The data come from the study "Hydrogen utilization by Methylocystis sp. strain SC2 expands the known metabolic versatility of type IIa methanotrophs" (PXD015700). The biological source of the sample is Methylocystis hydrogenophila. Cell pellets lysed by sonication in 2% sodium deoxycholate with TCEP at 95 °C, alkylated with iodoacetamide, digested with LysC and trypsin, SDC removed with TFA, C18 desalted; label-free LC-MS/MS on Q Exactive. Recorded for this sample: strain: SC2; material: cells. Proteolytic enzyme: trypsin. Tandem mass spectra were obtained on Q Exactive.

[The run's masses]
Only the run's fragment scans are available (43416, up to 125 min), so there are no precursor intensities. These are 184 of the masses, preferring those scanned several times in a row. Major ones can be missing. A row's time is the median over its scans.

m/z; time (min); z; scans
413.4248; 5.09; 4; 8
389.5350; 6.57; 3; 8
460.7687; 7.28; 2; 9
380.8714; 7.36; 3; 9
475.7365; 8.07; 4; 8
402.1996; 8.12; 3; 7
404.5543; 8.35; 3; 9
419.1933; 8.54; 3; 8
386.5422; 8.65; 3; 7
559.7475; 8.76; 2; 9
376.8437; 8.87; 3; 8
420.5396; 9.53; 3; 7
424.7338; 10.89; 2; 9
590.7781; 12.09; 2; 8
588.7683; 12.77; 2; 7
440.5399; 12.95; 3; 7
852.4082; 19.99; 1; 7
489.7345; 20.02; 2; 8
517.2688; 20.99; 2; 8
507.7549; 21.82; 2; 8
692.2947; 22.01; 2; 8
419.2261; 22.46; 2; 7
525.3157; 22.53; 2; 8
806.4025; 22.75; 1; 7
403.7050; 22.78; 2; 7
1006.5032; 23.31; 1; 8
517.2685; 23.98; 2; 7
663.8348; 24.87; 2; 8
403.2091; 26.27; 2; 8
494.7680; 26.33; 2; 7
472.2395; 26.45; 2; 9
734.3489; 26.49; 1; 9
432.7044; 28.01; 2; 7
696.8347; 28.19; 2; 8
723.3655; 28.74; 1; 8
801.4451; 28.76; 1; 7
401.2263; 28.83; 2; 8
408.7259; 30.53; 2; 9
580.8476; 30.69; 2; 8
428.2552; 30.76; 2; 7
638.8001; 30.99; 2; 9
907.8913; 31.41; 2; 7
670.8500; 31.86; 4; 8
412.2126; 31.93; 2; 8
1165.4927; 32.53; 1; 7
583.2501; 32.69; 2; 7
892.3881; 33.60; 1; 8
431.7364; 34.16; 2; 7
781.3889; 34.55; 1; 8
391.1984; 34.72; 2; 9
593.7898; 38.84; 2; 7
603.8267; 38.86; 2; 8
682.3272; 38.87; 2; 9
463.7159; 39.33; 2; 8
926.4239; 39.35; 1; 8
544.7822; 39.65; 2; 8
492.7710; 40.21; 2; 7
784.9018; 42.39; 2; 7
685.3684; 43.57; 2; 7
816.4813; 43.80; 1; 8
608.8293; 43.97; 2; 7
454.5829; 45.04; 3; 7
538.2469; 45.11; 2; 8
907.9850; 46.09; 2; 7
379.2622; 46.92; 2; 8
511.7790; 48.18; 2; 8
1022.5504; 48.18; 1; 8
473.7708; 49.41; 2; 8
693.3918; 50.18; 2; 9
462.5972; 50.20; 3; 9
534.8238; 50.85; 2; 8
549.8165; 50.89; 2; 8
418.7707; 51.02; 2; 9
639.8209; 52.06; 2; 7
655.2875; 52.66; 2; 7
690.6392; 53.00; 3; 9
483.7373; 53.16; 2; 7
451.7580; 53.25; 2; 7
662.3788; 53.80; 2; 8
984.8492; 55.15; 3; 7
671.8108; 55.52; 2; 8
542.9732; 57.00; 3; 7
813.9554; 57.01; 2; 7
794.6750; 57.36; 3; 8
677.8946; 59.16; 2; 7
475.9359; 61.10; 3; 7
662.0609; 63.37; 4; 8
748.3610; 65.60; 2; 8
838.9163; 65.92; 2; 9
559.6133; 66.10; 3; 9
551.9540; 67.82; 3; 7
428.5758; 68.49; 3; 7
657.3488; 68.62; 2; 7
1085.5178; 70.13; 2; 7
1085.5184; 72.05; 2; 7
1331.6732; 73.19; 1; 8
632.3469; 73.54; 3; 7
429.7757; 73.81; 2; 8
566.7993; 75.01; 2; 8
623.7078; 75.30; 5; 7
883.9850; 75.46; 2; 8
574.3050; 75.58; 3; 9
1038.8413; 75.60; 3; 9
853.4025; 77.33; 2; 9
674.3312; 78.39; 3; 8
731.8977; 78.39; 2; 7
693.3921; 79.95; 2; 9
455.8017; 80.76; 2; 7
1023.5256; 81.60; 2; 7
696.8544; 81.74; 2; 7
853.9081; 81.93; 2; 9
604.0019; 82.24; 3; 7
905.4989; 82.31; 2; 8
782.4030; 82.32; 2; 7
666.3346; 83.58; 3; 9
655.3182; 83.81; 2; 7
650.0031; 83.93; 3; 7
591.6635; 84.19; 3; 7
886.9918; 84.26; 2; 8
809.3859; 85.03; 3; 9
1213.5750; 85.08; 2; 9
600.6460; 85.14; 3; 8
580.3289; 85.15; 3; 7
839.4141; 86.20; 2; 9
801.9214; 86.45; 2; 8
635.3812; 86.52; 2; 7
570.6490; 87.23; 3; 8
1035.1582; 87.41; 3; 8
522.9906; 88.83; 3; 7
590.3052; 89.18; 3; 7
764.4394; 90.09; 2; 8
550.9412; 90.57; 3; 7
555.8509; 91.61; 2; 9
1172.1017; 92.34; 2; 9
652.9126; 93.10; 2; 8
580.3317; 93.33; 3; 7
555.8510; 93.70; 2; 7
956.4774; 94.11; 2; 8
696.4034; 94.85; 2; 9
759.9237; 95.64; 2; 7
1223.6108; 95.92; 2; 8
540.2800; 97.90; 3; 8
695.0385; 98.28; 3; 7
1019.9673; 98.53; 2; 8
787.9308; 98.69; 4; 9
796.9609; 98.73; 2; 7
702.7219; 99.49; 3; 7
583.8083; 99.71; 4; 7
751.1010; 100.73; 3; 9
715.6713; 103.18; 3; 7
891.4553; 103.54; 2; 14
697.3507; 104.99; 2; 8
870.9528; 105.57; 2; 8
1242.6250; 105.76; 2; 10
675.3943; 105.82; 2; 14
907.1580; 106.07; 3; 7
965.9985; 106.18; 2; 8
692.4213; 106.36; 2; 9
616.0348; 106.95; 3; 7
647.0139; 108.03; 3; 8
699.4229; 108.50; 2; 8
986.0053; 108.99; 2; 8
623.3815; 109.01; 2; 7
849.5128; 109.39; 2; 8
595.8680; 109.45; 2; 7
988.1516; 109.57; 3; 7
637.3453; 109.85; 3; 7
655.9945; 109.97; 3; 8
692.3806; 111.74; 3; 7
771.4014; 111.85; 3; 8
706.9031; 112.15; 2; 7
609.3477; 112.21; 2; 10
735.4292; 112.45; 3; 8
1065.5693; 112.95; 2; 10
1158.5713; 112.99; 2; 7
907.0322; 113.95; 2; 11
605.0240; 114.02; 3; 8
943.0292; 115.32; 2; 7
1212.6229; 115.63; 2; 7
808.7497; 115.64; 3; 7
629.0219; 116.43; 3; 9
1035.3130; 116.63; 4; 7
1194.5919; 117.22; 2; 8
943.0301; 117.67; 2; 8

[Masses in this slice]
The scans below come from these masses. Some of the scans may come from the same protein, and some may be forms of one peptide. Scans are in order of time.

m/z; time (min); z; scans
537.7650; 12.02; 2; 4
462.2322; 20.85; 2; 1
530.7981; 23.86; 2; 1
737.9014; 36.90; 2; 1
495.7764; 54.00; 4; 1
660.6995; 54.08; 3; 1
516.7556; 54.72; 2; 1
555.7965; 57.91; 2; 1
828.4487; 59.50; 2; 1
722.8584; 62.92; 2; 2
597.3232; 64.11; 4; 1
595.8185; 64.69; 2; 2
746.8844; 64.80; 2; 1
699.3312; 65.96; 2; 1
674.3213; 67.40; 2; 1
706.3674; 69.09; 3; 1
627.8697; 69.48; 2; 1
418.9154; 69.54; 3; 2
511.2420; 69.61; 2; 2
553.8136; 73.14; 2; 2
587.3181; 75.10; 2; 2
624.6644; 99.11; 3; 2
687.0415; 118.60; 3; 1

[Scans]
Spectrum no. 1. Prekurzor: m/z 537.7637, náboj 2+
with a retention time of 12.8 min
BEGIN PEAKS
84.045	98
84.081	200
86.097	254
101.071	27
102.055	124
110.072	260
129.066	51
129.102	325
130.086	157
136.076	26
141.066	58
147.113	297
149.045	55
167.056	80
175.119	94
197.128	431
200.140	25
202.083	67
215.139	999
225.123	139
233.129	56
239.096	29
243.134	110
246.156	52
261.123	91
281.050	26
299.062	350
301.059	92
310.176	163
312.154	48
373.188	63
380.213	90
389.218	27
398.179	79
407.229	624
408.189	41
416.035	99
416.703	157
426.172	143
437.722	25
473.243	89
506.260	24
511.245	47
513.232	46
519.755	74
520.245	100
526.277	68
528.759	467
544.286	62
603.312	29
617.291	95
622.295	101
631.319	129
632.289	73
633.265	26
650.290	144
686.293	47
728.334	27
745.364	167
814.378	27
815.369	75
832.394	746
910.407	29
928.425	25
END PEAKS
Fragment matches:
| m/z | ion |
|---|---|
| 84.045 | imm. E-18 |
| 84.081 | imm. K-17 |
| 86.097 | imm. L/I |
| 102.055 | a1 |
| 110.072 | imm. H |
| 129.102 | y1-18 |
| 130.086 | y1-17 |
| 136.076 | imm. Y |
| 147.113 | y1 |
| 202.083 | internal SN |
| 215.139 | a2 |
| 225.123 | b2-18 |
| 233.129 | internal PY-28 |
| 243.134 | b2 |
| 261.123 | internal PY |
| 310.176 | y2 |
| 312.154 | b3-18 |
| 373.188 | y6^2 |
| 389.218 | y3-18 |
| 407.229 | y3 |
| 408.189 | y7-17^2 |
| 416.703 | y7^2 |
| 426.172 | internal SNSH |
| 473.243 | y8^2 |
| 513.232 | b5-18 |
| 526.277 | y4-18 |
| 528.759 | p-18^2 |
| 544.286 | y4 |
| 631.319 | y5 |
| 650.290 | b6-18 |
| 728.334 | y6-17 |
| 745.364 | y6 |
| 814.378 | y7-18 |
| 815.369 | y7-17 |
| 832.394 | y7 |
| 910.407 | b8-18 |
| 928.425 | b8 |
ID: ELSNSHPYK - near certain
Source protein: Glutamate synthase large subunit (gltB, A0ABX6ELV5, Methylocystis rosea)

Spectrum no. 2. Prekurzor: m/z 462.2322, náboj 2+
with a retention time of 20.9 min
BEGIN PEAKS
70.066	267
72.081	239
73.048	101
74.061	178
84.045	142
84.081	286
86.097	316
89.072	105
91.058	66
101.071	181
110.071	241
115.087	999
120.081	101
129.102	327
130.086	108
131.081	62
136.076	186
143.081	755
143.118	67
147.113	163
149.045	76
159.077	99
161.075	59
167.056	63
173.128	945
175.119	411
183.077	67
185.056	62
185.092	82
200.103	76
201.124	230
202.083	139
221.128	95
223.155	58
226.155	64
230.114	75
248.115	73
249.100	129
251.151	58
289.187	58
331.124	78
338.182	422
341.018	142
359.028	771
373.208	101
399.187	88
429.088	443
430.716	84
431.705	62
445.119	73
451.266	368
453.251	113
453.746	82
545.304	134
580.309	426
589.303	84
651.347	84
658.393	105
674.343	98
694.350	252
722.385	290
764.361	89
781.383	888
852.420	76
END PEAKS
Fragment matches:
| m/z | ion |
|---|---|
| 84.045 | imm. E-18 |
| 86.097 | imm. L/I |
| 115.087 | a2 |
| 136.076 | imm. Y |
| 143.081 | b2 |
| 175.119 | y1 |
| 230.114 | b3 |
| 331.124 | internal SNE |
| 338.182 | y2 |
| 451.266 | y3 |
| 580.309 | y4 |
| 694.350 | y5 |
| 764.361 | y6-17 |
| 781.383 | y6 |
| 852.420 | y7 |
ID: AASNEIYR - near certain
Source protein: Glutamate synthase large subunit (gltB, A0ABX6ELV5, Methylocystis rosea)

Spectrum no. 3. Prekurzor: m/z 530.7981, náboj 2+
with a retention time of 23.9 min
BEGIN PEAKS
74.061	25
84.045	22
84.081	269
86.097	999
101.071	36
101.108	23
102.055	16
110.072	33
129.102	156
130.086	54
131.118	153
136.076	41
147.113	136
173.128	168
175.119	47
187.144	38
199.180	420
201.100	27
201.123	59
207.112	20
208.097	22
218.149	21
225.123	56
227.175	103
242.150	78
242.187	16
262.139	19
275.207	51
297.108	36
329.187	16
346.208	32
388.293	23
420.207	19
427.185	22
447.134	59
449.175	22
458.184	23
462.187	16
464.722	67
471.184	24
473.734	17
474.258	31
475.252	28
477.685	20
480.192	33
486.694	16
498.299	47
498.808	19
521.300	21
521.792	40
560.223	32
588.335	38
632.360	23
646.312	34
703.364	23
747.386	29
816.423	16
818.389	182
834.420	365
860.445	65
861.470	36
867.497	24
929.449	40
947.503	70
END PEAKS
Fragment matches:
| m/z | ion |
|---|---|
| 84.045 | imm. E-18 |
| 84.081 | imm. K-17 |
| 86.097 | imm. L/I |
| 101.108 | imm. K |
| 102.055 | imm. E |
| 129.102 | y1-18 |
| 130.086 | y1-17 |
| 147.113 | y1 |
| 173.128 | internal IS-28 |
| 199.180 | a2 |
| 201.123 | internal IS |
| 227.175 | b2 |
| 242.187 | internal IK |
| 275.207 | y2 |
| 388.293 | y3 |
| 447.134 | internal SDDE |
| 474.258 | y8^2 |
| 521.792 | p-18^2 |
| 632.360 | y5 |
| 747.386 | y6 |
| 834.420 | y7 |
| 947.503 | y8 |
ID: IISDDEIKK - near certain
Source protein: Glutamate synthase large subunit (gltB, A0ABX6ELV5, Methylocystis rosea)

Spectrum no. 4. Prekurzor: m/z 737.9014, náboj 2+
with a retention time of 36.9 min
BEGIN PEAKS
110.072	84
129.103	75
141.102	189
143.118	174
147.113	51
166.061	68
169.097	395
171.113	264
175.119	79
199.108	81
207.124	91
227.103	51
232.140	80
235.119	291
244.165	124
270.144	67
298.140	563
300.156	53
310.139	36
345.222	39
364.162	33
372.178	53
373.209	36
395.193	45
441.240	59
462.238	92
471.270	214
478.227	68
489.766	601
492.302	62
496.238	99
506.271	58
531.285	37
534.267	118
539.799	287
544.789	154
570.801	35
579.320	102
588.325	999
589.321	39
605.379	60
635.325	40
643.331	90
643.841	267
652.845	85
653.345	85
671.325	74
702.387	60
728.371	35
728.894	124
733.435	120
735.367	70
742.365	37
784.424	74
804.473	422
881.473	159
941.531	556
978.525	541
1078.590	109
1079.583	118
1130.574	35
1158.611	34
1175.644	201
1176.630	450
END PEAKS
Fragment matches:
| m/z | ion |
|---|---|
| 110.072 | imm. H |
| 143.118 | a2 |
| 171.113 | b2 |
| 175.119 | y1 |
| 199.108 | internal EP-28 |
| 207.124 | internal PH-28 |
| 227.103 | internal EP |
| 232.140 | y2 |
| 235.119 | internal PH |
| 300.156 | b3 |
| 345.222 | y3 |
| 364.162 | internal EPH |
| 372.178 | internal PHH |
| 471.270 | y8^2 |
| 506.271 | a5 |
| 531.285 | y9-17^2 |
| 534.267 | b5 |
| 539.799 | y9^2 |
| 588.325 | y10^2 |
| 605.379 | y5 |
| 643.331 | a6 |
| 643.841 | y11-18^2 |
| 652.845 | y11^2 |
| 653.345 | y11^2 iso1 |
| 671.325 | b6 |
| 702.387 | y12^2 |
| 728.894 | p-18^2 |
| 733.435 | y6 |
| 742.365 | b7 |
| 804.473 | y7 |
| 941.531 | y8 |
| 1078.590 | y9 |
| 1130.574 | b10 |
| 1158.611 | y10-17 |
| 1175.644 | y10 |
ID: AVEPHHAQIFIGR - near certain
Source protein: Glutamate synthase large subunit (gltB, A0ABX6ELV5, Methylocystis rosea)

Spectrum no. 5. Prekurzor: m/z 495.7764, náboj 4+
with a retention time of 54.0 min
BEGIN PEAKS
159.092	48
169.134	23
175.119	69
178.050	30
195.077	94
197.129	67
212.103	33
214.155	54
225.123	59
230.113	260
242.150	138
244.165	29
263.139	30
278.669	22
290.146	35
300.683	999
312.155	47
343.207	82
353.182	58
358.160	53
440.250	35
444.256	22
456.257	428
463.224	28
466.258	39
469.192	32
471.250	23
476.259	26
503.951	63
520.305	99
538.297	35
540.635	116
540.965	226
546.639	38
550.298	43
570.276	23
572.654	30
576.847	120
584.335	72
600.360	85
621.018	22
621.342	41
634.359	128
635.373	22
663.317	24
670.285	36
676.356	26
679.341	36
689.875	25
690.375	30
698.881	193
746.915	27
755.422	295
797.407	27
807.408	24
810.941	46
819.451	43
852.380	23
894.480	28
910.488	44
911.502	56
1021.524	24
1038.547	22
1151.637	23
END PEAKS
Fragment matches:
| m/z | ion |
|---|---|
| 169.134 | internal PV-28 |
| 175.119 | y1 |
| 197.129 | internal PV |
| 212.103 | b2-18 |
| 214.155 | internal QI-28 |
| 230.113 | b2 |
| 242.150 | internal QI |
| 300.683 | y5^2 |
| 312.155 | internal PVD |
| 343.207 | y3 |
| 358.160 | internal LED |
| 440.250 | internal KPVD |
| 456.257 | y8^2 |
| 466.258 | y12^3 |
| 471.250 | b4 |
| 503.951 | y13^3 |
| 520.305 | y9^2 |
| 546.639 | b14^3 |
| 576.847 | y10^2 |
| 584.335 | b5 |
| 600.360 | y5 |
| 634.359 | y11^2 |
| 689.875 | y12-18^2 |
| 690.375 | y12-17^2 |
| 698.881 | y12^2 |
| 746.915 | y13-17^2 |
| 755.422 | y13^2 |
| 810.941 | b14-17^2 |
| 819.451 | b14^2 |
| 894.480 | y8-17 |
| 911.502 | y8 |
ID: TQIQLEDLKPVDTRPAR - near certain
Source protein: Glutamate synthase large subunit (gltB, A0ABX6ELV5, Methylocystis rosea)

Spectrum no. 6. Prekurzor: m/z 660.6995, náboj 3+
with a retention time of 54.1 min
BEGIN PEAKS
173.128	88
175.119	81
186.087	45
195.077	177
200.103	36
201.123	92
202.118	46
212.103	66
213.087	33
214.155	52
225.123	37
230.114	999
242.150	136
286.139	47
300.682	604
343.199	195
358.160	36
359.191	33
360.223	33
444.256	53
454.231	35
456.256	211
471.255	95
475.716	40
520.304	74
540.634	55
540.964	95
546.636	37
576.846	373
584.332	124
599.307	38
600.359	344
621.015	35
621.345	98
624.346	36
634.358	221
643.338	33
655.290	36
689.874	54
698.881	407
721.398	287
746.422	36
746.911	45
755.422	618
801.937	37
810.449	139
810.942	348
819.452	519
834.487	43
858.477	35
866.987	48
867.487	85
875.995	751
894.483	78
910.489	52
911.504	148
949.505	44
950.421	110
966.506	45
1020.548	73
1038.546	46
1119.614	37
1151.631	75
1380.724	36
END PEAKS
The same neutral mass as scan 5, at another charge and at about the same time. The peaks in common include scan 5's y5^2, y8, y8^2, y9^2, y10^2, y11^2, y12^2 and y13^2.
Fragment matches:
| m/z | ion |
|---|---|
| 175.119 | y1 |
| 202.118 | a2 |
| 212.103 | b2-18 |
| 213.087 | b2-17 |
| 214.155 | internal QI-28 |
| 230.114 | b2 |
| 242.150 | internal QI |
| 300.682 | y5^2 |
| 343.199 | b3 |
| 358.160 | internal LED |
| 454.231 | b4-17 |
| 456.256 | y8^2 |
| 471.255 | b4 |
| 520.304 | y9^2 |
| 546.636 | y14^3 |
| 576.846 | y10^2 |
| 584.332 | y15^3 |
| 600.359 | y5 |
| 634.358 | y11^2 |
| 689.874 | y12-18^2 |
| 698.881 | y12^2 |
| 746.422 | y13-18^2 |
| 746.911 | y13-17^2 |
| 755.422 | y13^2 |
| 819.452 | b14^2 |
| 866.987 | y15-18^2 |
| 867.487 | y15-17^2 |
| 875.995 | y15^2 |
| 894.483 | y8-17 |
| 911.504 | y8 |
ID: TQIQLEDLKPVDTRPAR - near certain
Source protein: Glutamate synthase large subunit (gltB, A0ABX6ELV5, Methylocystis rosea)

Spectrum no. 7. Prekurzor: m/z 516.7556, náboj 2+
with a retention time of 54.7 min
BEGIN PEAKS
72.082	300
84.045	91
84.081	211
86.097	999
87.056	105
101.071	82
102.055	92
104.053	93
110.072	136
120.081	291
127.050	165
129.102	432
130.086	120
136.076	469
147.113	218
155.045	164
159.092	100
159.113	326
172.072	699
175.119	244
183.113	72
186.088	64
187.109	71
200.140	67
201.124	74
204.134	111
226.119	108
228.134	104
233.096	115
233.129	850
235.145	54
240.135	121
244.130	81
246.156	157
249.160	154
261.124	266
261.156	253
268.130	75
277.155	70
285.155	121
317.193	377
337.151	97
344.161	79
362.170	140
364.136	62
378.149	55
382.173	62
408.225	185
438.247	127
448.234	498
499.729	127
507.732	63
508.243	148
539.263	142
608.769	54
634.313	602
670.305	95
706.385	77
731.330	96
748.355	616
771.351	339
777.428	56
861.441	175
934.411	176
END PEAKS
Fragment matches:
| m/z | ion |
|---|---|
| 86.097 | imm. L/I |
| 87.056 | imm. N |
| 104.053 | imm. M |
| 155.045 | b2-17 |
| 159.092 | imm. W |
| 172.072 | b2 |
| 175.119 | y1 |
| 200.140 | internal NL-28 |
| 228.134 | internal NL |
| 246.156 | y2 |
| 268.130 | b3-17 |
| 285.155 | b3 |
| 317.193 | y3 |
| 382.173 | b4-17 |
| 448.234 | y4 |
| 508.243 | p-17^2 |
| 634.313 | y5 |
| 731.330 | y6-17 |
| 748.355 | y6 |
| 861.441 | y7 |
ID: GNLNWMAAR - near certain
Source protein: Glutamate synthase large subunit (gltB, A0ABX6ELV5, Methylocystis rosea)

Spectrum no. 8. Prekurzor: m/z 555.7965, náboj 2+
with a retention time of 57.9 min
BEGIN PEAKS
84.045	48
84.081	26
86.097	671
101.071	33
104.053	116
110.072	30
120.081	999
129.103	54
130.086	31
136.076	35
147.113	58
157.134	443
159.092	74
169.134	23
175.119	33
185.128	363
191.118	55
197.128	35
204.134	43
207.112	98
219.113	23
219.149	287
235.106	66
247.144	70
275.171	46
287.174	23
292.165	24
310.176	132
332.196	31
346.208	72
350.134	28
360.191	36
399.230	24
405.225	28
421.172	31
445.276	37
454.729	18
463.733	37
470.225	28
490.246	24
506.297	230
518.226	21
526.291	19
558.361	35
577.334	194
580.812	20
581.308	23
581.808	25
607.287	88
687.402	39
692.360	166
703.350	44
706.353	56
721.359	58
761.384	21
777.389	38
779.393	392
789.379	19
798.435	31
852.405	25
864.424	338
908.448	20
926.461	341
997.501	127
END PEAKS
Fragment matches:
| m/z | ion |
|---|---|
| 84.081 | imm. K-17 |
| 86.097 | imm. L/I |
| 120.081 | imm. F |
| 129.103 | y1-18 |
| 130.086 | y1-17 |
| 136.076 | imm. Y |
| 147.113 | y1 |
| 157.134 | a2 |
| 169.134 | internal PV-28 |
| 185.128 | b2 |
| 191.118 | internal AF-28 |
| 197.128 | internal PV |
| 207.112 | internal FS-28 |
| 219.113 | internal AF |
| 235.106 | internal FS |
| 292.165 | y2-18 |
| 310.176 | y2 |
| 332.196 | b3 |
| 350.134 | internal FSD |
| 360.191 | internal PVY |
| 421.172 | internal AFSD |
| 454.729 | y8-18^2 |
| 463.733 | y8^2 |
| 490.246 | y9-18^2 |
| 506.297 | y4 |
| 577.334 | y5 |
| 692.360 | y6 |
| 761.384 | y7-18 |
| 779.393 | y7 |
| 908.448 | y8-18 |
| 926.461 | y8 |
| 997.501 | y9 |
ID: LAFSDAPVYK - near certain
Source protein: Glutamate synthase large subunit (gltB, A0ABX6ELV5, Methylocystis rosea)
Likely interfering peptide: AAPHSVSAMQELVAAGK, 3+, precursor 556.29. Ions: y2 204.134, y3 275.171, y4 346.208, y5 445.276, y6 558.361, y7 687.402, b8 721.359, b9 852.405

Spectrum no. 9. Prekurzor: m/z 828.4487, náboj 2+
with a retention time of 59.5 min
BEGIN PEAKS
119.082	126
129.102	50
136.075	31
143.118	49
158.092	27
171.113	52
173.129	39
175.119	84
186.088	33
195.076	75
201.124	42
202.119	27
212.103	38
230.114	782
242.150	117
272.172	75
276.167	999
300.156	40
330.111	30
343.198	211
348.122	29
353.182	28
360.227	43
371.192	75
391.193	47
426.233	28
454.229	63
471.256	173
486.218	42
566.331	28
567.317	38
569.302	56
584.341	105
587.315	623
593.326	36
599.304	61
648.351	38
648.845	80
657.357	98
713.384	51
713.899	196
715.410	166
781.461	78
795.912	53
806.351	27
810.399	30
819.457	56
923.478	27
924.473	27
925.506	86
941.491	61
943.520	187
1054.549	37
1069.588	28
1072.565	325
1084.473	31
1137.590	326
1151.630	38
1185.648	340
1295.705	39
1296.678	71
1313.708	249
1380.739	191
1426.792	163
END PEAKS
Relative to scan 5, this peptide measures about 324.19 Da lighter. Shared peaks include that scan's b2, b4, b5 and y1. Shifted by that mass, divided by the ion's charge: that scan's y5 to 276.167 (y2 here), y8 to 587.315 (y5 here), y13^2 to 593.326 (y10^2 here).
Fragment matches:
| m/z | ion |
|---|---|
| 158.092 | y1-17 |
| 175.119 | y1 |
| 202.119 | a2 |
| 212.103 | b2-18 |
| 230.114 | b2 |
| 242.150 | internal QI |
| 276.167 | y2 |
| 343.198 | b3 |
| 353.182 | internal QLE-18 |
| 371.192 | internal QLE |
| 391.193 | y3 |
| 454.229 | b4-17 |
| 471.256 | b4 |
| 486.218 | internal QLED |
| 566.331 | b5-18 |
| 567.317 | b5-17 |
| 569.302 | y5-18 |
| 584.341 | b5 |
| 587.315 | y5 |
| 593.326 | y10^2 |
| 648.351 | y11-18^2 |
| 648.845 | y11-17^2 |
| 657.357 | y11^2 |
| 713.384 | b6 |
| 713.899 | y12^2 |
| 715.410 | y6 |
| 810.399 | b7-18 |
| 923.478 | b8-18 |
| 924.473 | b8-17 |
| 925.506 | y8-18 |
| 941.491 | b8 |
| 943.520 | y8 |
| 1054.549 | y9-18 |
| 1069.588 | b9 |
| 1072.565 | y9 |
| 1185.648 | y10 |
| 1295.705 | y11-18 |
| 1296.678 | y11-17 |
| 1313.708 | y11 |
| 1380.739 | b12 |
| 1426.792 | y12 |
ID: TQIQLEDLKPVDTR - near certain
Source protein: Glutamate synthase large subunit (gltB, A0ABX6ELV5, Methylocystis rosea)

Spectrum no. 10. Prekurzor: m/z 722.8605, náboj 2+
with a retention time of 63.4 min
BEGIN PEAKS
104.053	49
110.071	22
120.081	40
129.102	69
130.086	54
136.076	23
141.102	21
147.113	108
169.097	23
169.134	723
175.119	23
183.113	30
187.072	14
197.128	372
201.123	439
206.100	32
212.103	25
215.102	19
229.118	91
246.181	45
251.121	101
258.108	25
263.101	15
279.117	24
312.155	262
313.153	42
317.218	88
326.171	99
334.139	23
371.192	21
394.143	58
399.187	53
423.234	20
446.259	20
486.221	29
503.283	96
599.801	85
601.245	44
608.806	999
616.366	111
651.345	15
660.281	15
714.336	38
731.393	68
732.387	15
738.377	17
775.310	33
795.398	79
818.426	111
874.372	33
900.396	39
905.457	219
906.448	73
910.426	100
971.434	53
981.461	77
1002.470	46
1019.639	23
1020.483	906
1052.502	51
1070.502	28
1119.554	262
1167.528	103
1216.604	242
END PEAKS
Fragment matches:
| m/z | ion |
|---|---|
| 129.102 | y1-18 |
| 130.086 | y1-17 |
| 147.113 | y1 |
| 169.134 | internal PV-28 |
| 187.072 | internal GE |
| 197.128 | internal PV |
| 201.123 | a2 |
| 215.102 | internal VD |
| 229.118 | b2 |
| 246.181 | y2 |
| 258.108 | internal GEA |
| 312.155 | internal PVD |
| 317.218 | y3 |
| 326.171 | b3 |
| 371.192 | internal LGEA |
| 399.187 | internal PVDS |
| 446.259 | y4 |
| 486.221 | internal PVDSS |
| 503.283 | y5 |
| 599.801 | y12-18^2 |
| 601.245 | internal PVDSSD |
| 608.806 | y12^2 |
| 616.366 | y6 |
| 714.336 | b7 |
| 731.393 | y7 |
| 818.426 | y8 |
| 905.457 | y9 |
| 1002.470 | y10-18 |
| 1020.483 | y10 |
| 1119.554 | y11 |
| 1216.604 | y12 |
ID: DLPVDSSDLGEAVK - near certain
Source protein: Glutamate synthase large subunit (gltB, A0ABX6ELV5, Methylocystis rosea)

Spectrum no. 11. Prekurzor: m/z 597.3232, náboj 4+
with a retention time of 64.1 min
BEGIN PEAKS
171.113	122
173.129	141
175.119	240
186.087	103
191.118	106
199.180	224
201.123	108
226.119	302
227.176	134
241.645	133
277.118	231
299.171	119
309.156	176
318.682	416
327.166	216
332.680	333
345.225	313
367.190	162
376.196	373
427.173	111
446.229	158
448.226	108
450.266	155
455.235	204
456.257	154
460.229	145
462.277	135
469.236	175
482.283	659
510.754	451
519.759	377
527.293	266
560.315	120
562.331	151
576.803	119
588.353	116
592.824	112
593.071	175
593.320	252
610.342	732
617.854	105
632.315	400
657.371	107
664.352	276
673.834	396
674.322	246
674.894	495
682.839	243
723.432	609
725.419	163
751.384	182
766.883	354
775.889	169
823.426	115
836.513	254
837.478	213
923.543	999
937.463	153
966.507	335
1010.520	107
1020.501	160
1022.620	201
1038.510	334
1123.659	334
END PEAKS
Fragment matches:
| m/z | ion |
|---|---|
| 171.113 | internal AV |
| 173.129 | internal TV-28 |
| 175.119 | y1 |
| 199.180 | internal LL-28 |
| 201.123 | internal TV |
| 226.119 | internal PQ |
| 227.176 | internal LL |
| 241.645 | y4^2 |
| 309.156 | internal TPQ-18 |
| 327.166 | internal TPQ |
| 332.680 | b6^2 |
| 345.225 | y3 |
| 367.190 | b7-18^2 |
| 376.196 | b7^2 |
| 450.266 | y12^3 |
| 456.257 | b4 |
| 460.229 | b8-18^2 |
| 462.277 | y8^2 |
| 469.236 | b8^2 |
| 482.283 | y4 |
| 510.754 | b9-18^2 |
| 519.759 | b9^2 |
| 527.293 | b5 |
| 562.331 | y10^2 |
| 592.824 | p-18^4 |
| 593.071 | p-17^4 |
| 593.320 | y5-17 |
| 610.342 | y5 |
| 617.854 | y11-17^2 |
| 632.315 | b11^2 |
| 664.352 | b6 |
| 673.834 | b12-18^2 |
| 674.322 | b12-17^2 |
| 674.894 | y12^2 |
| 682.839 | b12^2 |
| 723.432 | y6 |
| 725.419 | y13^2 |
| 751.384 | b7 |
| 766.883 | b14-18^2 |
| 775.889 | b14^2 |
| 823.426 | b15-18^2 |
| 836.513 | y7 |
| 923.543 | y8 |
| 937.463 | b8 |
| 1010.520 | a9 |
| 1020.501 | b9-18 |
| 1022.620 | y9 |
| 1038.510 | b9 |
| 1123.659 | y10 |
ID: IRGEAHSWTPQTVSLLQHAVR - near certain
Source protein: Glutamate synthase large subunit (gltB, A0ABX6ELV5, Methylocystis rosea)

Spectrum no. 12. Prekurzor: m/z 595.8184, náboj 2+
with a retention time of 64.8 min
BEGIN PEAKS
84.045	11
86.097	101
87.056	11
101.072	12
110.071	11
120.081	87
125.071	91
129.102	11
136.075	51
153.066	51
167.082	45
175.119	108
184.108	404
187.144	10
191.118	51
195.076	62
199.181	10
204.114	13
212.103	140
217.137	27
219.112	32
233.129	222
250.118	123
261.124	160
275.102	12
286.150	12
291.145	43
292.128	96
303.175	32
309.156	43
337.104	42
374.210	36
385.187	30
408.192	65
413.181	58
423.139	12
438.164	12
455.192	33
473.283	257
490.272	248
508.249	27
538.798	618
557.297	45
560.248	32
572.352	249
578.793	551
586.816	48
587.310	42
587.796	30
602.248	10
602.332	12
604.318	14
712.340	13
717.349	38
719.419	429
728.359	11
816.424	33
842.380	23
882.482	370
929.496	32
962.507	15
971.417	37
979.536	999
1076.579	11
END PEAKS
Fragment matches: -
ID: unassigned

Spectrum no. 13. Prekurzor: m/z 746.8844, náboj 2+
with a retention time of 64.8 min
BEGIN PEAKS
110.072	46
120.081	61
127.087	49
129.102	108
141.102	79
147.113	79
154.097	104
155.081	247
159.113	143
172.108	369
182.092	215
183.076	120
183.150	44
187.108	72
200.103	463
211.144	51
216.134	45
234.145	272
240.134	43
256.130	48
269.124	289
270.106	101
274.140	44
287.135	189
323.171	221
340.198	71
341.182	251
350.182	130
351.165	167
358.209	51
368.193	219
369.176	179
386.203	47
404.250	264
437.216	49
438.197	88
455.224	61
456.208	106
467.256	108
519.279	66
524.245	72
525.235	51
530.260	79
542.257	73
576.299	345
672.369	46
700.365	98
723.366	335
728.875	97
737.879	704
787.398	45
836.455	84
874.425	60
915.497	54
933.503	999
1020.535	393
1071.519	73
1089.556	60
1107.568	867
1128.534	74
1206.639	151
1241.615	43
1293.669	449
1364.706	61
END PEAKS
Fragment matches:
| m/z | ion |
|---|---|
| 120.081 | imm. F |
| 129.102 | y1-18 |
| 147.113 | y1 |
| 159.113 | internal SV-28 |
| 172.108 | a2 |
| 182.092 | b2-18 |
| 183.076 | b2-17 |
| 183.150 | internal PL-28 |
| 187.108 | internal SV |
| 200.103 | b2 |
| 211.144 | internal PL |
| 216.134 | y2-18 |
| 234.145 | y2 |
| 256.130 | internal SVS-18 |
| 269.124 | b3-18 |
| 270.106 | b3-17 |
| 274.140 | internal SVS |
| 287.135 | b3 |
| 358.209 | a4 |
| 368.193 | b4-18 |
| 369.176 | b4-17 |
| 386.203 | b4 |
| 404.250 | y4 |
| 455.224 | b5-18 |
| 456.208 | b5-17 |
| 467.256 | y9^2 |
| 519.279 | y5 |
| 530.260 | internal PLFGD |
| 542.257 | b6-18 |
| 576.299 | y6 |
| 723.366 | y7 |
| 737.879 | p-18^2 |
| 836.455 | y8 |
| 915.497 | y9-18 |
| 933.503 | y9 |
| 1020.535 | y10 |
| 1071.519 | b11-18 |
| 1089.556 | y11-18 |
| 1107.568 | y11 |
| 1128.534 | b12-18 |
| 1206.639 | y12 |
| 1241.615 | b13-18 |
| 1293.669 | y13 |
| 1364.706 | y14 |
ID: QASVSSPLFGDGISK - near certain
Source protein: a variant or close relative of Glutamate synthase large subunit (gltB, A0ABX6ELV5, Methylocystis rosea)

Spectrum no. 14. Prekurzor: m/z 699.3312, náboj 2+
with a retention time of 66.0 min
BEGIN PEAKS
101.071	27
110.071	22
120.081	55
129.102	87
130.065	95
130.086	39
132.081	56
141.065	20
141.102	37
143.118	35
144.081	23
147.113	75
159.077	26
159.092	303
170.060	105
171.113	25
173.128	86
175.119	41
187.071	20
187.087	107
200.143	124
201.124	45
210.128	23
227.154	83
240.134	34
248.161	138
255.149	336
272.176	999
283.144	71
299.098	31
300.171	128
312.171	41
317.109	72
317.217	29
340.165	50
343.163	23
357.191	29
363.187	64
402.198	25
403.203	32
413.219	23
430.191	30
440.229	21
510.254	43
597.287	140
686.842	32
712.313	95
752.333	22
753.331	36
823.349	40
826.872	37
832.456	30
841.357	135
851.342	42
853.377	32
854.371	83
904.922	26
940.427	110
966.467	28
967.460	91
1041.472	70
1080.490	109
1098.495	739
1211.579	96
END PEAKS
Fragment matches:
| m/z | ion |
|---|---|
| 120.081 | imm. F |
| 129.102 | y1-18 |
| 130.086 | y1-17 |
| 141.065 | internal GT-18 |
| 143.118 | internal IG-28 |
| 147.113 | y1 |
| 159.077 | internal GT |
| 159.092 | imm. W |
| 171.113 | internal IG |
| 173.128 | internal TV-28 |
| 201.124 | internal TV |
| 248.161 | y2 |
| 272.176 | a2 |
| 300.171 | b2 |
| 357.191 | b3 |
| 363.187 | y3 |
| 440.229 | b4-18 |
| 510.254 | y4 |
| 597.287 | y5 |
| 712.313 | y6 |
| 823.349 | y7-18 |
| 841.357 | y7 |
| 940.427 | y8 |
| 1041.472 | y9 |
| 1080.490 | y10-18 |
| 1098.495 | y10 |
| 1211.579 | y11 |
ID: WIGTVEDSFDTK - near certain
Source protein: Glutamate synthase large subunit (gltB, A0ABX6ELV5, Methylocystis rosea)

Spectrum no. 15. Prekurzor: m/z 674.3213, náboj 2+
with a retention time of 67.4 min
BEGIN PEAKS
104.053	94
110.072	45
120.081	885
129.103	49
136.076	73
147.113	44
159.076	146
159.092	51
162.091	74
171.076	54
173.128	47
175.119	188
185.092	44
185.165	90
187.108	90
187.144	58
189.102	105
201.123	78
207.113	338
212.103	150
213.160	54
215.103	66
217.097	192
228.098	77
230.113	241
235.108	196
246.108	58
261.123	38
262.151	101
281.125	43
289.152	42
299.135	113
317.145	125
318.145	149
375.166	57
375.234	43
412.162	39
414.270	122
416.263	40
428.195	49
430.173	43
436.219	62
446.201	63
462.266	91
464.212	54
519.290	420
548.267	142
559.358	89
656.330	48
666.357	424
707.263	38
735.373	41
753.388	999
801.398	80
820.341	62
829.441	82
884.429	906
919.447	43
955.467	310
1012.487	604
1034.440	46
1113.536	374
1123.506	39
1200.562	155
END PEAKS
Fragment matches:
| m/z | ion |
|---|---|
| 104.053 | imm. M |
| 120.081 | imm. F |
| 159.076 | internal TG |
| 173.128 | internal SI-28 |
| 175.119 | y1 |
| 201.123 | internal SI |
| 207.113 | a2 |
| 212.103 | internal TGA-18 |
| 217.097 | b2-18 |
| 228.098 | internal STG-18 |
| 230.113 | internal TGA |
| 235.108 | b2 |
| 246.108 | internal STG |
| 262.151 | y2 |
| 317.145 | internal STGA |
| 318.145 | b3-18 |
| 375.166 | b4-18 |
| 375.234 | y3 |
| 436.219 | a5 |
| 446.201 | b5-18 |
| 462.266 | y4 |
| 464.212 | b5 |
| 519.290 | y5 |
| 548.267 | y11-18^2 |
| 666.357 | y6 |
| 735.373 | y7-18 |
| 753.388 | y7 |
| 884.429 | y8 |
| 955.467 | y9 |
| 1012.487 | y10 |
| 1113.536 | y11 |
| 1200.562 | y12 |
ID: FSTGAMSFGSISR - near certain
Source protein: Glutamate synthase large subunit (gltB, A0ABX6ELV5, Methylocystis rosea)

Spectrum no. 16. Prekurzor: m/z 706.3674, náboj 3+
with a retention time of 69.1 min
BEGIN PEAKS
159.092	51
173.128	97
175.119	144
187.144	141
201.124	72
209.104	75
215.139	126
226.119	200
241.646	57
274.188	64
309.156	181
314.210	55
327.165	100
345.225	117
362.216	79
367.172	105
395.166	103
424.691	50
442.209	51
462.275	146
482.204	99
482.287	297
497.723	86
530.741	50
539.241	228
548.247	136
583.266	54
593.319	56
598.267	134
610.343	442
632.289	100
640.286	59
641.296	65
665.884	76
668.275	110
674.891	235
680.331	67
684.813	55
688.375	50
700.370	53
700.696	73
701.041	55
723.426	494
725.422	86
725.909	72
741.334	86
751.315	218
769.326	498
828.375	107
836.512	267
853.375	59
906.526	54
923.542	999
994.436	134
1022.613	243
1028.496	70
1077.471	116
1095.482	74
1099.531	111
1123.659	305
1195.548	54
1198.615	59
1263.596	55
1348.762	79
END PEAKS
Relative to scan 11, the neutral mass is about 269.18 Da lighter. Recurring here: that scan's y5, y6, y7, y8, y8^2, y9, y10 and y12^2. Shifted by that mass, divided by the ion's charge: that scan's b6 to 395.166 (b4 here), b7 to 482.204 (b5 here), b8 to 668.275 (b6 here), b9 to 769.326 (b7 here), b11^2 to 497.723 (b9^2 here).
Fragment matches:
| m/z | ion |
|---|---|
| 159.092 | imm. W |
| 173.128 | internal TV-28 |
| 175.119 | y1 |
| 201.124 | internal TV |
| 209.104 | internal AH |
| 226.119 | internal PQ |
| 241.646 | y4^2 |
| 274.188 | y2 |
| 309.156 | internal TPQ-18 |
| 314.210 | internal SLL |
| 327.165 | internal TPQ |
| 345.225 | y3 |
| 362.216 | y6^2 |
| 367.172 | a4 |
| 395.166 | b4 |
| 424.691 | b8-18^2 |
| 462.275 | y8^2 |
| 482.204 | b5 |
| 482.287 | y4 |
| 497.723 | b9^2 |
| 539.241 | b10-18^2 |
| 548.247 | b10^2 |
| 593.319 | y5-17 |
| 610.343 | y5 |
| 632.289 | b12-18^2 |
| 640.286 | a6 |
| 641.296 | b12^2 |
| 665.884 | y12-18^2 |
| 668.275 | b6 |
| 674.891 | y12^2 |
| 700.370 | p-18^3 |
| 700.696 | p-17^3 |
| 723.426 | y6 |
| 741.334 | a7 |
| 751.315 | b7-18 |
| 769.326 | b7 |
| 836.512 | y7 |
| 923.542 | y8 |
| 994.436 | b9 |
| 1022.613 | y9 |
| 1077.471 | b10-18 |
| 1095.482 | b10 |
| 1123.659 | y10 |
| 1348.762 | y12 |
ID: GEAHSWTPQTVSLLQHAVR - near certain
Source protein: Glutamate synthase large subunit (gltB, A0ABX6ELV5, Methylocystis rosea)

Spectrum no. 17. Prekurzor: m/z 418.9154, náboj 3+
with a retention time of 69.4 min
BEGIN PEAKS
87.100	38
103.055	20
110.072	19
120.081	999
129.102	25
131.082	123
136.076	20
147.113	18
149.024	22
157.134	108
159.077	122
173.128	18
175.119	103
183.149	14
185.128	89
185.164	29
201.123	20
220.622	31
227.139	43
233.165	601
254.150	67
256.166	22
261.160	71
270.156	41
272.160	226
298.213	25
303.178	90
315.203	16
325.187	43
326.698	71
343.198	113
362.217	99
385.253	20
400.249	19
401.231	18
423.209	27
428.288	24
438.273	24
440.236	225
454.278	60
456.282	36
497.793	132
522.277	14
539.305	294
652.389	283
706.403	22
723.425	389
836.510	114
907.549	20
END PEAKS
Fragment matches:
| m/z | ion |
|---|---|
| 110.072 | imm. H |
| 120.081 | imm. F |
| 131.082 | internal SA-28 |
| 157.134 | internal AL-28 |
| 159.077 | internal SA |
| 173.128 | internal IS-28 |
| 175.119 | y1 |
| 185.128 | internal AL |
| 201.123 | internal IS |
| 220.622 | y3^2 |
| 233.165 | a2 |
| 254.150 | internal ISA-18 |
| 256.166 | internal ALA |
| 261.160 | b2 |
| 270.156 | y4^2 |
| 272.160 | internal ISA |
| 298.213 | internal LAL |
| 303.178 | y2 |
| 326.698 | y5^2 |
| 343.198 | internal SALA |
| 362.217 | y6^2 |
| 423.209 | y3-17 |
| 440.236 | y3 |
| 454.278 | y8^2 |
| 497.793 | y9^2 |
| 522.277 | y4-17 |
| 539.305 | y4 |
| 652.389 | y5 |
| 706.403 | y6-17 |
| 723.425 | y6 |
| 836.510 | y7 |
| 907.549 | y8 |
ID: FISALALVHQR - near certain
Source protein: Glutamate synthase large subunit (gltB, A0ABX6ELV5, Methylocystis rosea)

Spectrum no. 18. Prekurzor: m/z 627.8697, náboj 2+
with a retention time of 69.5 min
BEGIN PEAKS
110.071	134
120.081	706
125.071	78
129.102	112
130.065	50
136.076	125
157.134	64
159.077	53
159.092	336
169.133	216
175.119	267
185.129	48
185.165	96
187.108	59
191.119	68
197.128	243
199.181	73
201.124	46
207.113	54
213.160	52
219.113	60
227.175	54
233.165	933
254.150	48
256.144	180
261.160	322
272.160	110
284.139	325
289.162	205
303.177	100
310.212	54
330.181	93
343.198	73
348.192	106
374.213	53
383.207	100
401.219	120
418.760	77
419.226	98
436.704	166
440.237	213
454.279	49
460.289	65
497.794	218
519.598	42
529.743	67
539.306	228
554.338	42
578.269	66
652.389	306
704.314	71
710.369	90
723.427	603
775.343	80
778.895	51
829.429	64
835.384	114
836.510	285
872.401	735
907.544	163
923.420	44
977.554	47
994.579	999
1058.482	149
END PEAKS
Same neutral mass as scan 17, in a different charge state and at about the same time. The peaks in common include that scan's y3, y4, y5, y6, y7, y8, y8^2 and y9^2.
Fragment matches:
| m/z | ion |
|---|---|
| 110.071 | imm. H |
| 120.081 | imm. F |
| 157.134 | internal AL-28 |
| 159.077 | internal SA |
| 175.119 | y1 |
| 185.129 | internal AL |
| 185.165 | internal LV-28 |
| 201.124 | internal IS |
| 213.160 | internal LV |
| 233.165 | a2 |
| 254.150 | internal ISA-18 |
| 261.160 | b2 |
| 272.160 | internal ISA |
| 303.177 | y2 |
| 330.181 | b3-18 |
| 343.198 | internal SALA |
| 348.192 | b3 |
| 401.219 | b4-18 |
| 418.760 | y7^2 |
| 419.226 | b4 |
| 440.237 | y3 |
| 454.279 | y8^2 |
| 497.794 | y9^2 |
| 539.306 | y4 |
| 554.338 | y10^2 |
| 652.389 | y5 |
| 723.427 | y6 |
| 836.510 | y7 |
| 907.544 | y8 |
| 977.554 | y9-17 |
| 994.579 | y9 |
ID: FISALALVHQR - near certain
Source protein: Glutamate synthase large subunit (gltB, A0ABX6ELV5, Methylocystis rosea)

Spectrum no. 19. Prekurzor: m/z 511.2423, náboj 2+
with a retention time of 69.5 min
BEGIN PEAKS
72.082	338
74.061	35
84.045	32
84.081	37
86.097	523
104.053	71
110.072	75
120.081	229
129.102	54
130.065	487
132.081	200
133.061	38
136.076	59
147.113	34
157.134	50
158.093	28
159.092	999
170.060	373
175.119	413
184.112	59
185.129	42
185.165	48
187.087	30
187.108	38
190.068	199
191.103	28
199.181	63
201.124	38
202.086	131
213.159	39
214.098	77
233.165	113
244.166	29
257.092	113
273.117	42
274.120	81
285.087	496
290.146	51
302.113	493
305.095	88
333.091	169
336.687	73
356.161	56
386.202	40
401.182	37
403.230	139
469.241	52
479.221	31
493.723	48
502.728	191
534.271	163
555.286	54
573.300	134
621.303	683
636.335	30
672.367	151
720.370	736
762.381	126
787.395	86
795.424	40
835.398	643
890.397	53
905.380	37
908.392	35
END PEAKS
Fragment matches:
| m/z | ion |
|---|---|
| 72.082 | imm. V |
| 86.097 | imm. L/I |
| 104.053 | imm. M |
| 158.093 | y1-17 |
| 159.092 | imm. W |
| 175.119 | y1 |
| 187.108 | internal VS |
| 273.117 | y2-17 |
| 274.120 | a2 |
| 290.146 | y2 |
| 302.113 | b2 |
| 386.202 | y3-17 |
| 401.182 | b3 |
| 403.230 | y3 |
| 502.728 | p-17^2 |
| 534.271 | y4 |
| 621.303 | y5 |
| 720.370 | y6 |
| 835.398 | y7 |
ID: WDVSMLDR - near certain
Source protein: Glutamate synthase large subunit (gltB, A0ABX6ELV5, Methylocystis rosea)

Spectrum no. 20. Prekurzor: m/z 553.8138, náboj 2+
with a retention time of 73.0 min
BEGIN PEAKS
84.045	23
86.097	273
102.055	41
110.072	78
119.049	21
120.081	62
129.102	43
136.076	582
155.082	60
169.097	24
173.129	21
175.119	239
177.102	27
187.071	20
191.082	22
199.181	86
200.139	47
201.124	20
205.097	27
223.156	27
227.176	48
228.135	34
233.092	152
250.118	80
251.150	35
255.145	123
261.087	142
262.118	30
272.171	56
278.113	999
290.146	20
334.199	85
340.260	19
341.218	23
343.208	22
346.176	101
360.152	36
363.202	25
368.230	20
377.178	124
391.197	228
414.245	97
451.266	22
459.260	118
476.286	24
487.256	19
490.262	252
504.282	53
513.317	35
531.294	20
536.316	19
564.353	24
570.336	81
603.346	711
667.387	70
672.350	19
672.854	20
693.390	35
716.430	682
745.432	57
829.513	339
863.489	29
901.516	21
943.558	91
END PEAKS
Fragment matches:
| m/z | ion |
|---|---|
| 86.097 | imm. L/I |
| 136.076 | imm. Y |
| 173.129 | internal LS-28 |
| 175.119 | y1 |
| 199.181 | internal II-28 |
| 200.139 | internal NI-28 |
| 201.124 | internal LS |
| 227.176 | internal II |
| 228.135 | internal NI |
| 250.118 | a2 |
| 261.087 | b2-17 |
| 278.113 | b2 |
| 290.146 | y2 |
| 340.260 | internal III |
| 341.218 | internal NII |
| 360.152 | y3-17 |
| 363.202 | a3 |
| 377.178 | y3 |
| 391.197 | b3 |
| 476.286 | a4 |
| 487.256 | b4-17 |
| 490.262 | y4 |
| 504.282 | b4 |
| 603.346 | y5 |
| 716.430 | y6 |
| 829.513 | y7 |
| 943.558 | y8 |
ID: YNIIILSDR - near certain
Source protein: Glutamate synthase large subunit (gltB, A0ABX6ELV5, Methylocystis rosea)

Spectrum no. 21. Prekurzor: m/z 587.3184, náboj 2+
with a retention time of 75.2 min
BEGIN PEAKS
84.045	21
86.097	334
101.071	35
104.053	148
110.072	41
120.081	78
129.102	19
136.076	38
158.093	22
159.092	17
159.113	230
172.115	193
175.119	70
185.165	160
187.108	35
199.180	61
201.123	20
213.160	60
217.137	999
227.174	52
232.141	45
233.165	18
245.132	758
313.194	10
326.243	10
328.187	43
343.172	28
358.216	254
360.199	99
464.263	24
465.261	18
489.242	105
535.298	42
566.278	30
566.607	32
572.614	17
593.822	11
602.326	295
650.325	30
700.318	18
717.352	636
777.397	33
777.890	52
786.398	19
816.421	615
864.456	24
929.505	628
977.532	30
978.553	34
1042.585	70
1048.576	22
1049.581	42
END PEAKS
Fragment matches:
| m/z | ion |
|---|---|
| 84.045 | imm. E-18 |
| 86.097 | imm. L/I |
| 101.071 | imm. Q |
| 104.053 | imm. M |
| 158.093 | y1-17 |
| 175.119 | y1 |
| 185.165 | internal LV-28 |
| 199.180 | internal LL-28 |
| 213.160 | internal LV |
| 217.137 | a2 |
| 227.174 | internal LL |
| 232.141 | y2 |
| 245.132 | b2 |
| 326.243 | internal LLV |
| 328.187 | internal LVD |
| 343.172 | y3-17 |
| 358.216 | b3 |
| 360.199 | y3 |
| 465.261 | y8^2 |
| 489.242 | y4 |
| 602.326 | y5 |
| 717.352 | y6 |
| 816.421 | y7 |
| 929.505 | y8 |
| 1042.585 | y9 |
ID: MLLVDLEQGR - near certain
Source protein: Glutamate synthase large subunit (gltB, A0ABX6ELV5, Methylocystis rosea)

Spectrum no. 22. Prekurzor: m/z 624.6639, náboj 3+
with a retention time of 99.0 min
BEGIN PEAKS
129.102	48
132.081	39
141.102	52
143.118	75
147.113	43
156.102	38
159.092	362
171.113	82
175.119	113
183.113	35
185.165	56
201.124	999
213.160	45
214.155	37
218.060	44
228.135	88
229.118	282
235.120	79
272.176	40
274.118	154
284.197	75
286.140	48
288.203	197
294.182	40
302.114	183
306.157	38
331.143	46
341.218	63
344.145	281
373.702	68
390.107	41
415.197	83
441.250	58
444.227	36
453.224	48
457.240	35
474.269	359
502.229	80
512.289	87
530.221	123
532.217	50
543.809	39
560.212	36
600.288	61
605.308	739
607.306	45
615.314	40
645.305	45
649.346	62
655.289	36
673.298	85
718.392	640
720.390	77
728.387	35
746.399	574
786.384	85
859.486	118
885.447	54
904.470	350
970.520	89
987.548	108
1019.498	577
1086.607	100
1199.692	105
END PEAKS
Fragment matches:
| m/z | ion |
|---|---|
| 129.102 | y1-18 |
| 143.118 | a2 |
| 147.113 | y1 |
| 171.113 | b2 |
| 284.197 | internal GIL |
| 286.140 | b3 |
| 294.182 | y2 |
| 306.157 | internal PHA |
| 331.143 | internal C(cam)GI |
| 341.218 | internal LVQ |
| 373.702 | y6^2 |
| 390.107 | internal GDGC(cam) |
| 441.250 | y3 |
| 444.227 | internal C(cam)GIL |
| 453.224 | internal PHAF |
| 512.289 | y4 |
| 532.217 | a6 |
| 543.809 | y9^2 |
| 560.212 | b6 |
| 645.305 | a7 |
| 649.346 | y5 |
| 655.289 | b7-18 |
| 673.298 | b7 |
| 746.399 | y6 |
| 786.384 | b8 |
| 859.486 | y7 |
| 885.447 | b9 |
| 970.520 | y8-17 |
| 987.548 | y8 |
| 1086.607 | y9 |
| 1199.692 | y10 |
ID: LGDGC(cam)GILVQIPHAFFK - near certain
Source protein: a variant or close relative of Glutamate synthase large subunit (gltB, A0ABX6ELV5, Methylocystis rosea)

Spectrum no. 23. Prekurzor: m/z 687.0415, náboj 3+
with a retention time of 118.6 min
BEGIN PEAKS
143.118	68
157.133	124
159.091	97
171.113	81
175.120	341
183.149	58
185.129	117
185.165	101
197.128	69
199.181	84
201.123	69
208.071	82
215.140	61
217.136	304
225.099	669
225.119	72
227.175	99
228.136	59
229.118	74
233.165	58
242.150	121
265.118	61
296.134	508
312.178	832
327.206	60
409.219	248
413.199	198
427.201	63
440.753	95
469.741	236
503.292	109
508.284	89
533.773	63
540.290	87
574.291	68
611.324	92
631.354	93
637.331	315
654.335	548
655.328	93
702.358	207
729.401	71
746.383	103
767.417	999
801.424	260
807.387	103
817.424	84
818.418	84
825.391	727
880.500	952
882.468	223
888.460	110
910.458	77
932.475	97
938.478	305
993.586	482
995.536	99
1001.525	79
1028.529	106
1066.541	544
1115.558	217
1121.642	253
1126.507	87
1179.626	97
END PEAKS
Fragment matches:
| m/z | ion |
|---|---|
| 143.118 | internal GL-28 |
| 157.133 | internal AI-28 |
| 171.113 | internal GL |
| 175.120 | y1 |
| 185.129 | internal AI |
| 199.181 | internal IL-28 |
| 201.123 | internal VE-28 |
| 225.099 | b2 |
| 227.175 | internal IL |
| 228.136 | internal LN |
| 229.118 | internal VE |
| 242.150 | internal LQ |
| 296.134 | b3 |
| 312.178 | y2 |
| 409.219 | b4 |
| 413.199 | b8^2 |
| 427.201 | y3 |
| 440.753 | y7^2 |
| 469.741 | b9^2 |
| 508.284 | b5 |
| 533.773 | b10^2 |
| 540.290 | y4 |
| 637.331 | b6 |
| 654.335 | y5 |
| 767.417 | y6 |
| 807.387 | b8-18 |
| 825.391 | b8 |
| 880.500 | y7 |
| 938.478 | b9 |
| 993.586 | y8 |
| 1066.541 | b10 |
| 1121.642 | y9 |
| 1179.626 | b11 |
ID: SHAIVEMGLQILLNLDHR - near certain
Source protein: Glutamate synthase large subunit (gltB, A0ABX6ELV5, Methylocystis rosea)

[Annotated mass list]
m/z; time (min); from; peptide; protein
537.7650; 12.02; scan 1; ELSNSHPYK; gltB
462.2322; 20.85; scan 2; AASNEIYR; gltB
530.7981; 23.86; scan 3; IISDDEIKK; gltB
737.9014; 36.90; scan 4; AVEPHHAQIFIGR; gltB
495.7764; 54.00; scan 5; TQIQLEDLKPVDTRPAR; gltB
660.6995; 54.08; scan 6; TQIQLEDLKPVDTRPAR; gltB
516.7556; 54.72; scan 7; GNLNWMAAR; gltB
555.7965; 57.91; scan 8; LAFSDAPVYK; gltB
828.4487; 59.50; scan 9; TQIQLEDLKPVDTR; gltB
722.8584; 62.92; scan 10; DLPVDSSDLGEAVK; gltB
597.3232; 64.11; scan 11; IRGEAHSWTPQTVSLLQHAVR; gltB
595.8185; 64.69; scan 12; no label; -
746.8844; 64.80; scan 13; QASVSSPLFGDGISK; a variant or close relative of gltB
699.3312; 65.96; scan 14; WIGTVEDSFDTK; gltB
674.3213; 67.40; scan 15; FSTGAMSFGSISR; gltB
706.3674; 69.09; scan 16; GEAHSWTPQTVSLLQHAVR; gltB
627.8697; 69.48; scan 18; FISALALVHQR; gltB
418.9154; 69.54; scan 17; FISALALVHQR; gltB
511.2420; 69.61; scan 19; WDVSMLDR; gltB
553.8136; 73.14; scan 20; YNIIILSDR; gltB
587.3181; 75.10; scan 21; MLLVDLEQGR; gltB
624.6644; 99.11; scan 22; LGDGC(cam)GILVQIPHAFFK; a variant or close relative of gltB
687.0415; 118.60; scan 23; SHAIVEMGLQILLNLDHR; gltB

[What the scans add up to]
- Scans 1, 2, 3, 4, 5, 6, 7, 8, 9, 10, 11, 13, 14, 15, 16, 17, 18, 19, 20, 21, 22 and 23: 20 peptides of Glutamate synthase large subunit (gltB, A0ABX6ELV5, Methylocystis rosea) or of its close relatives.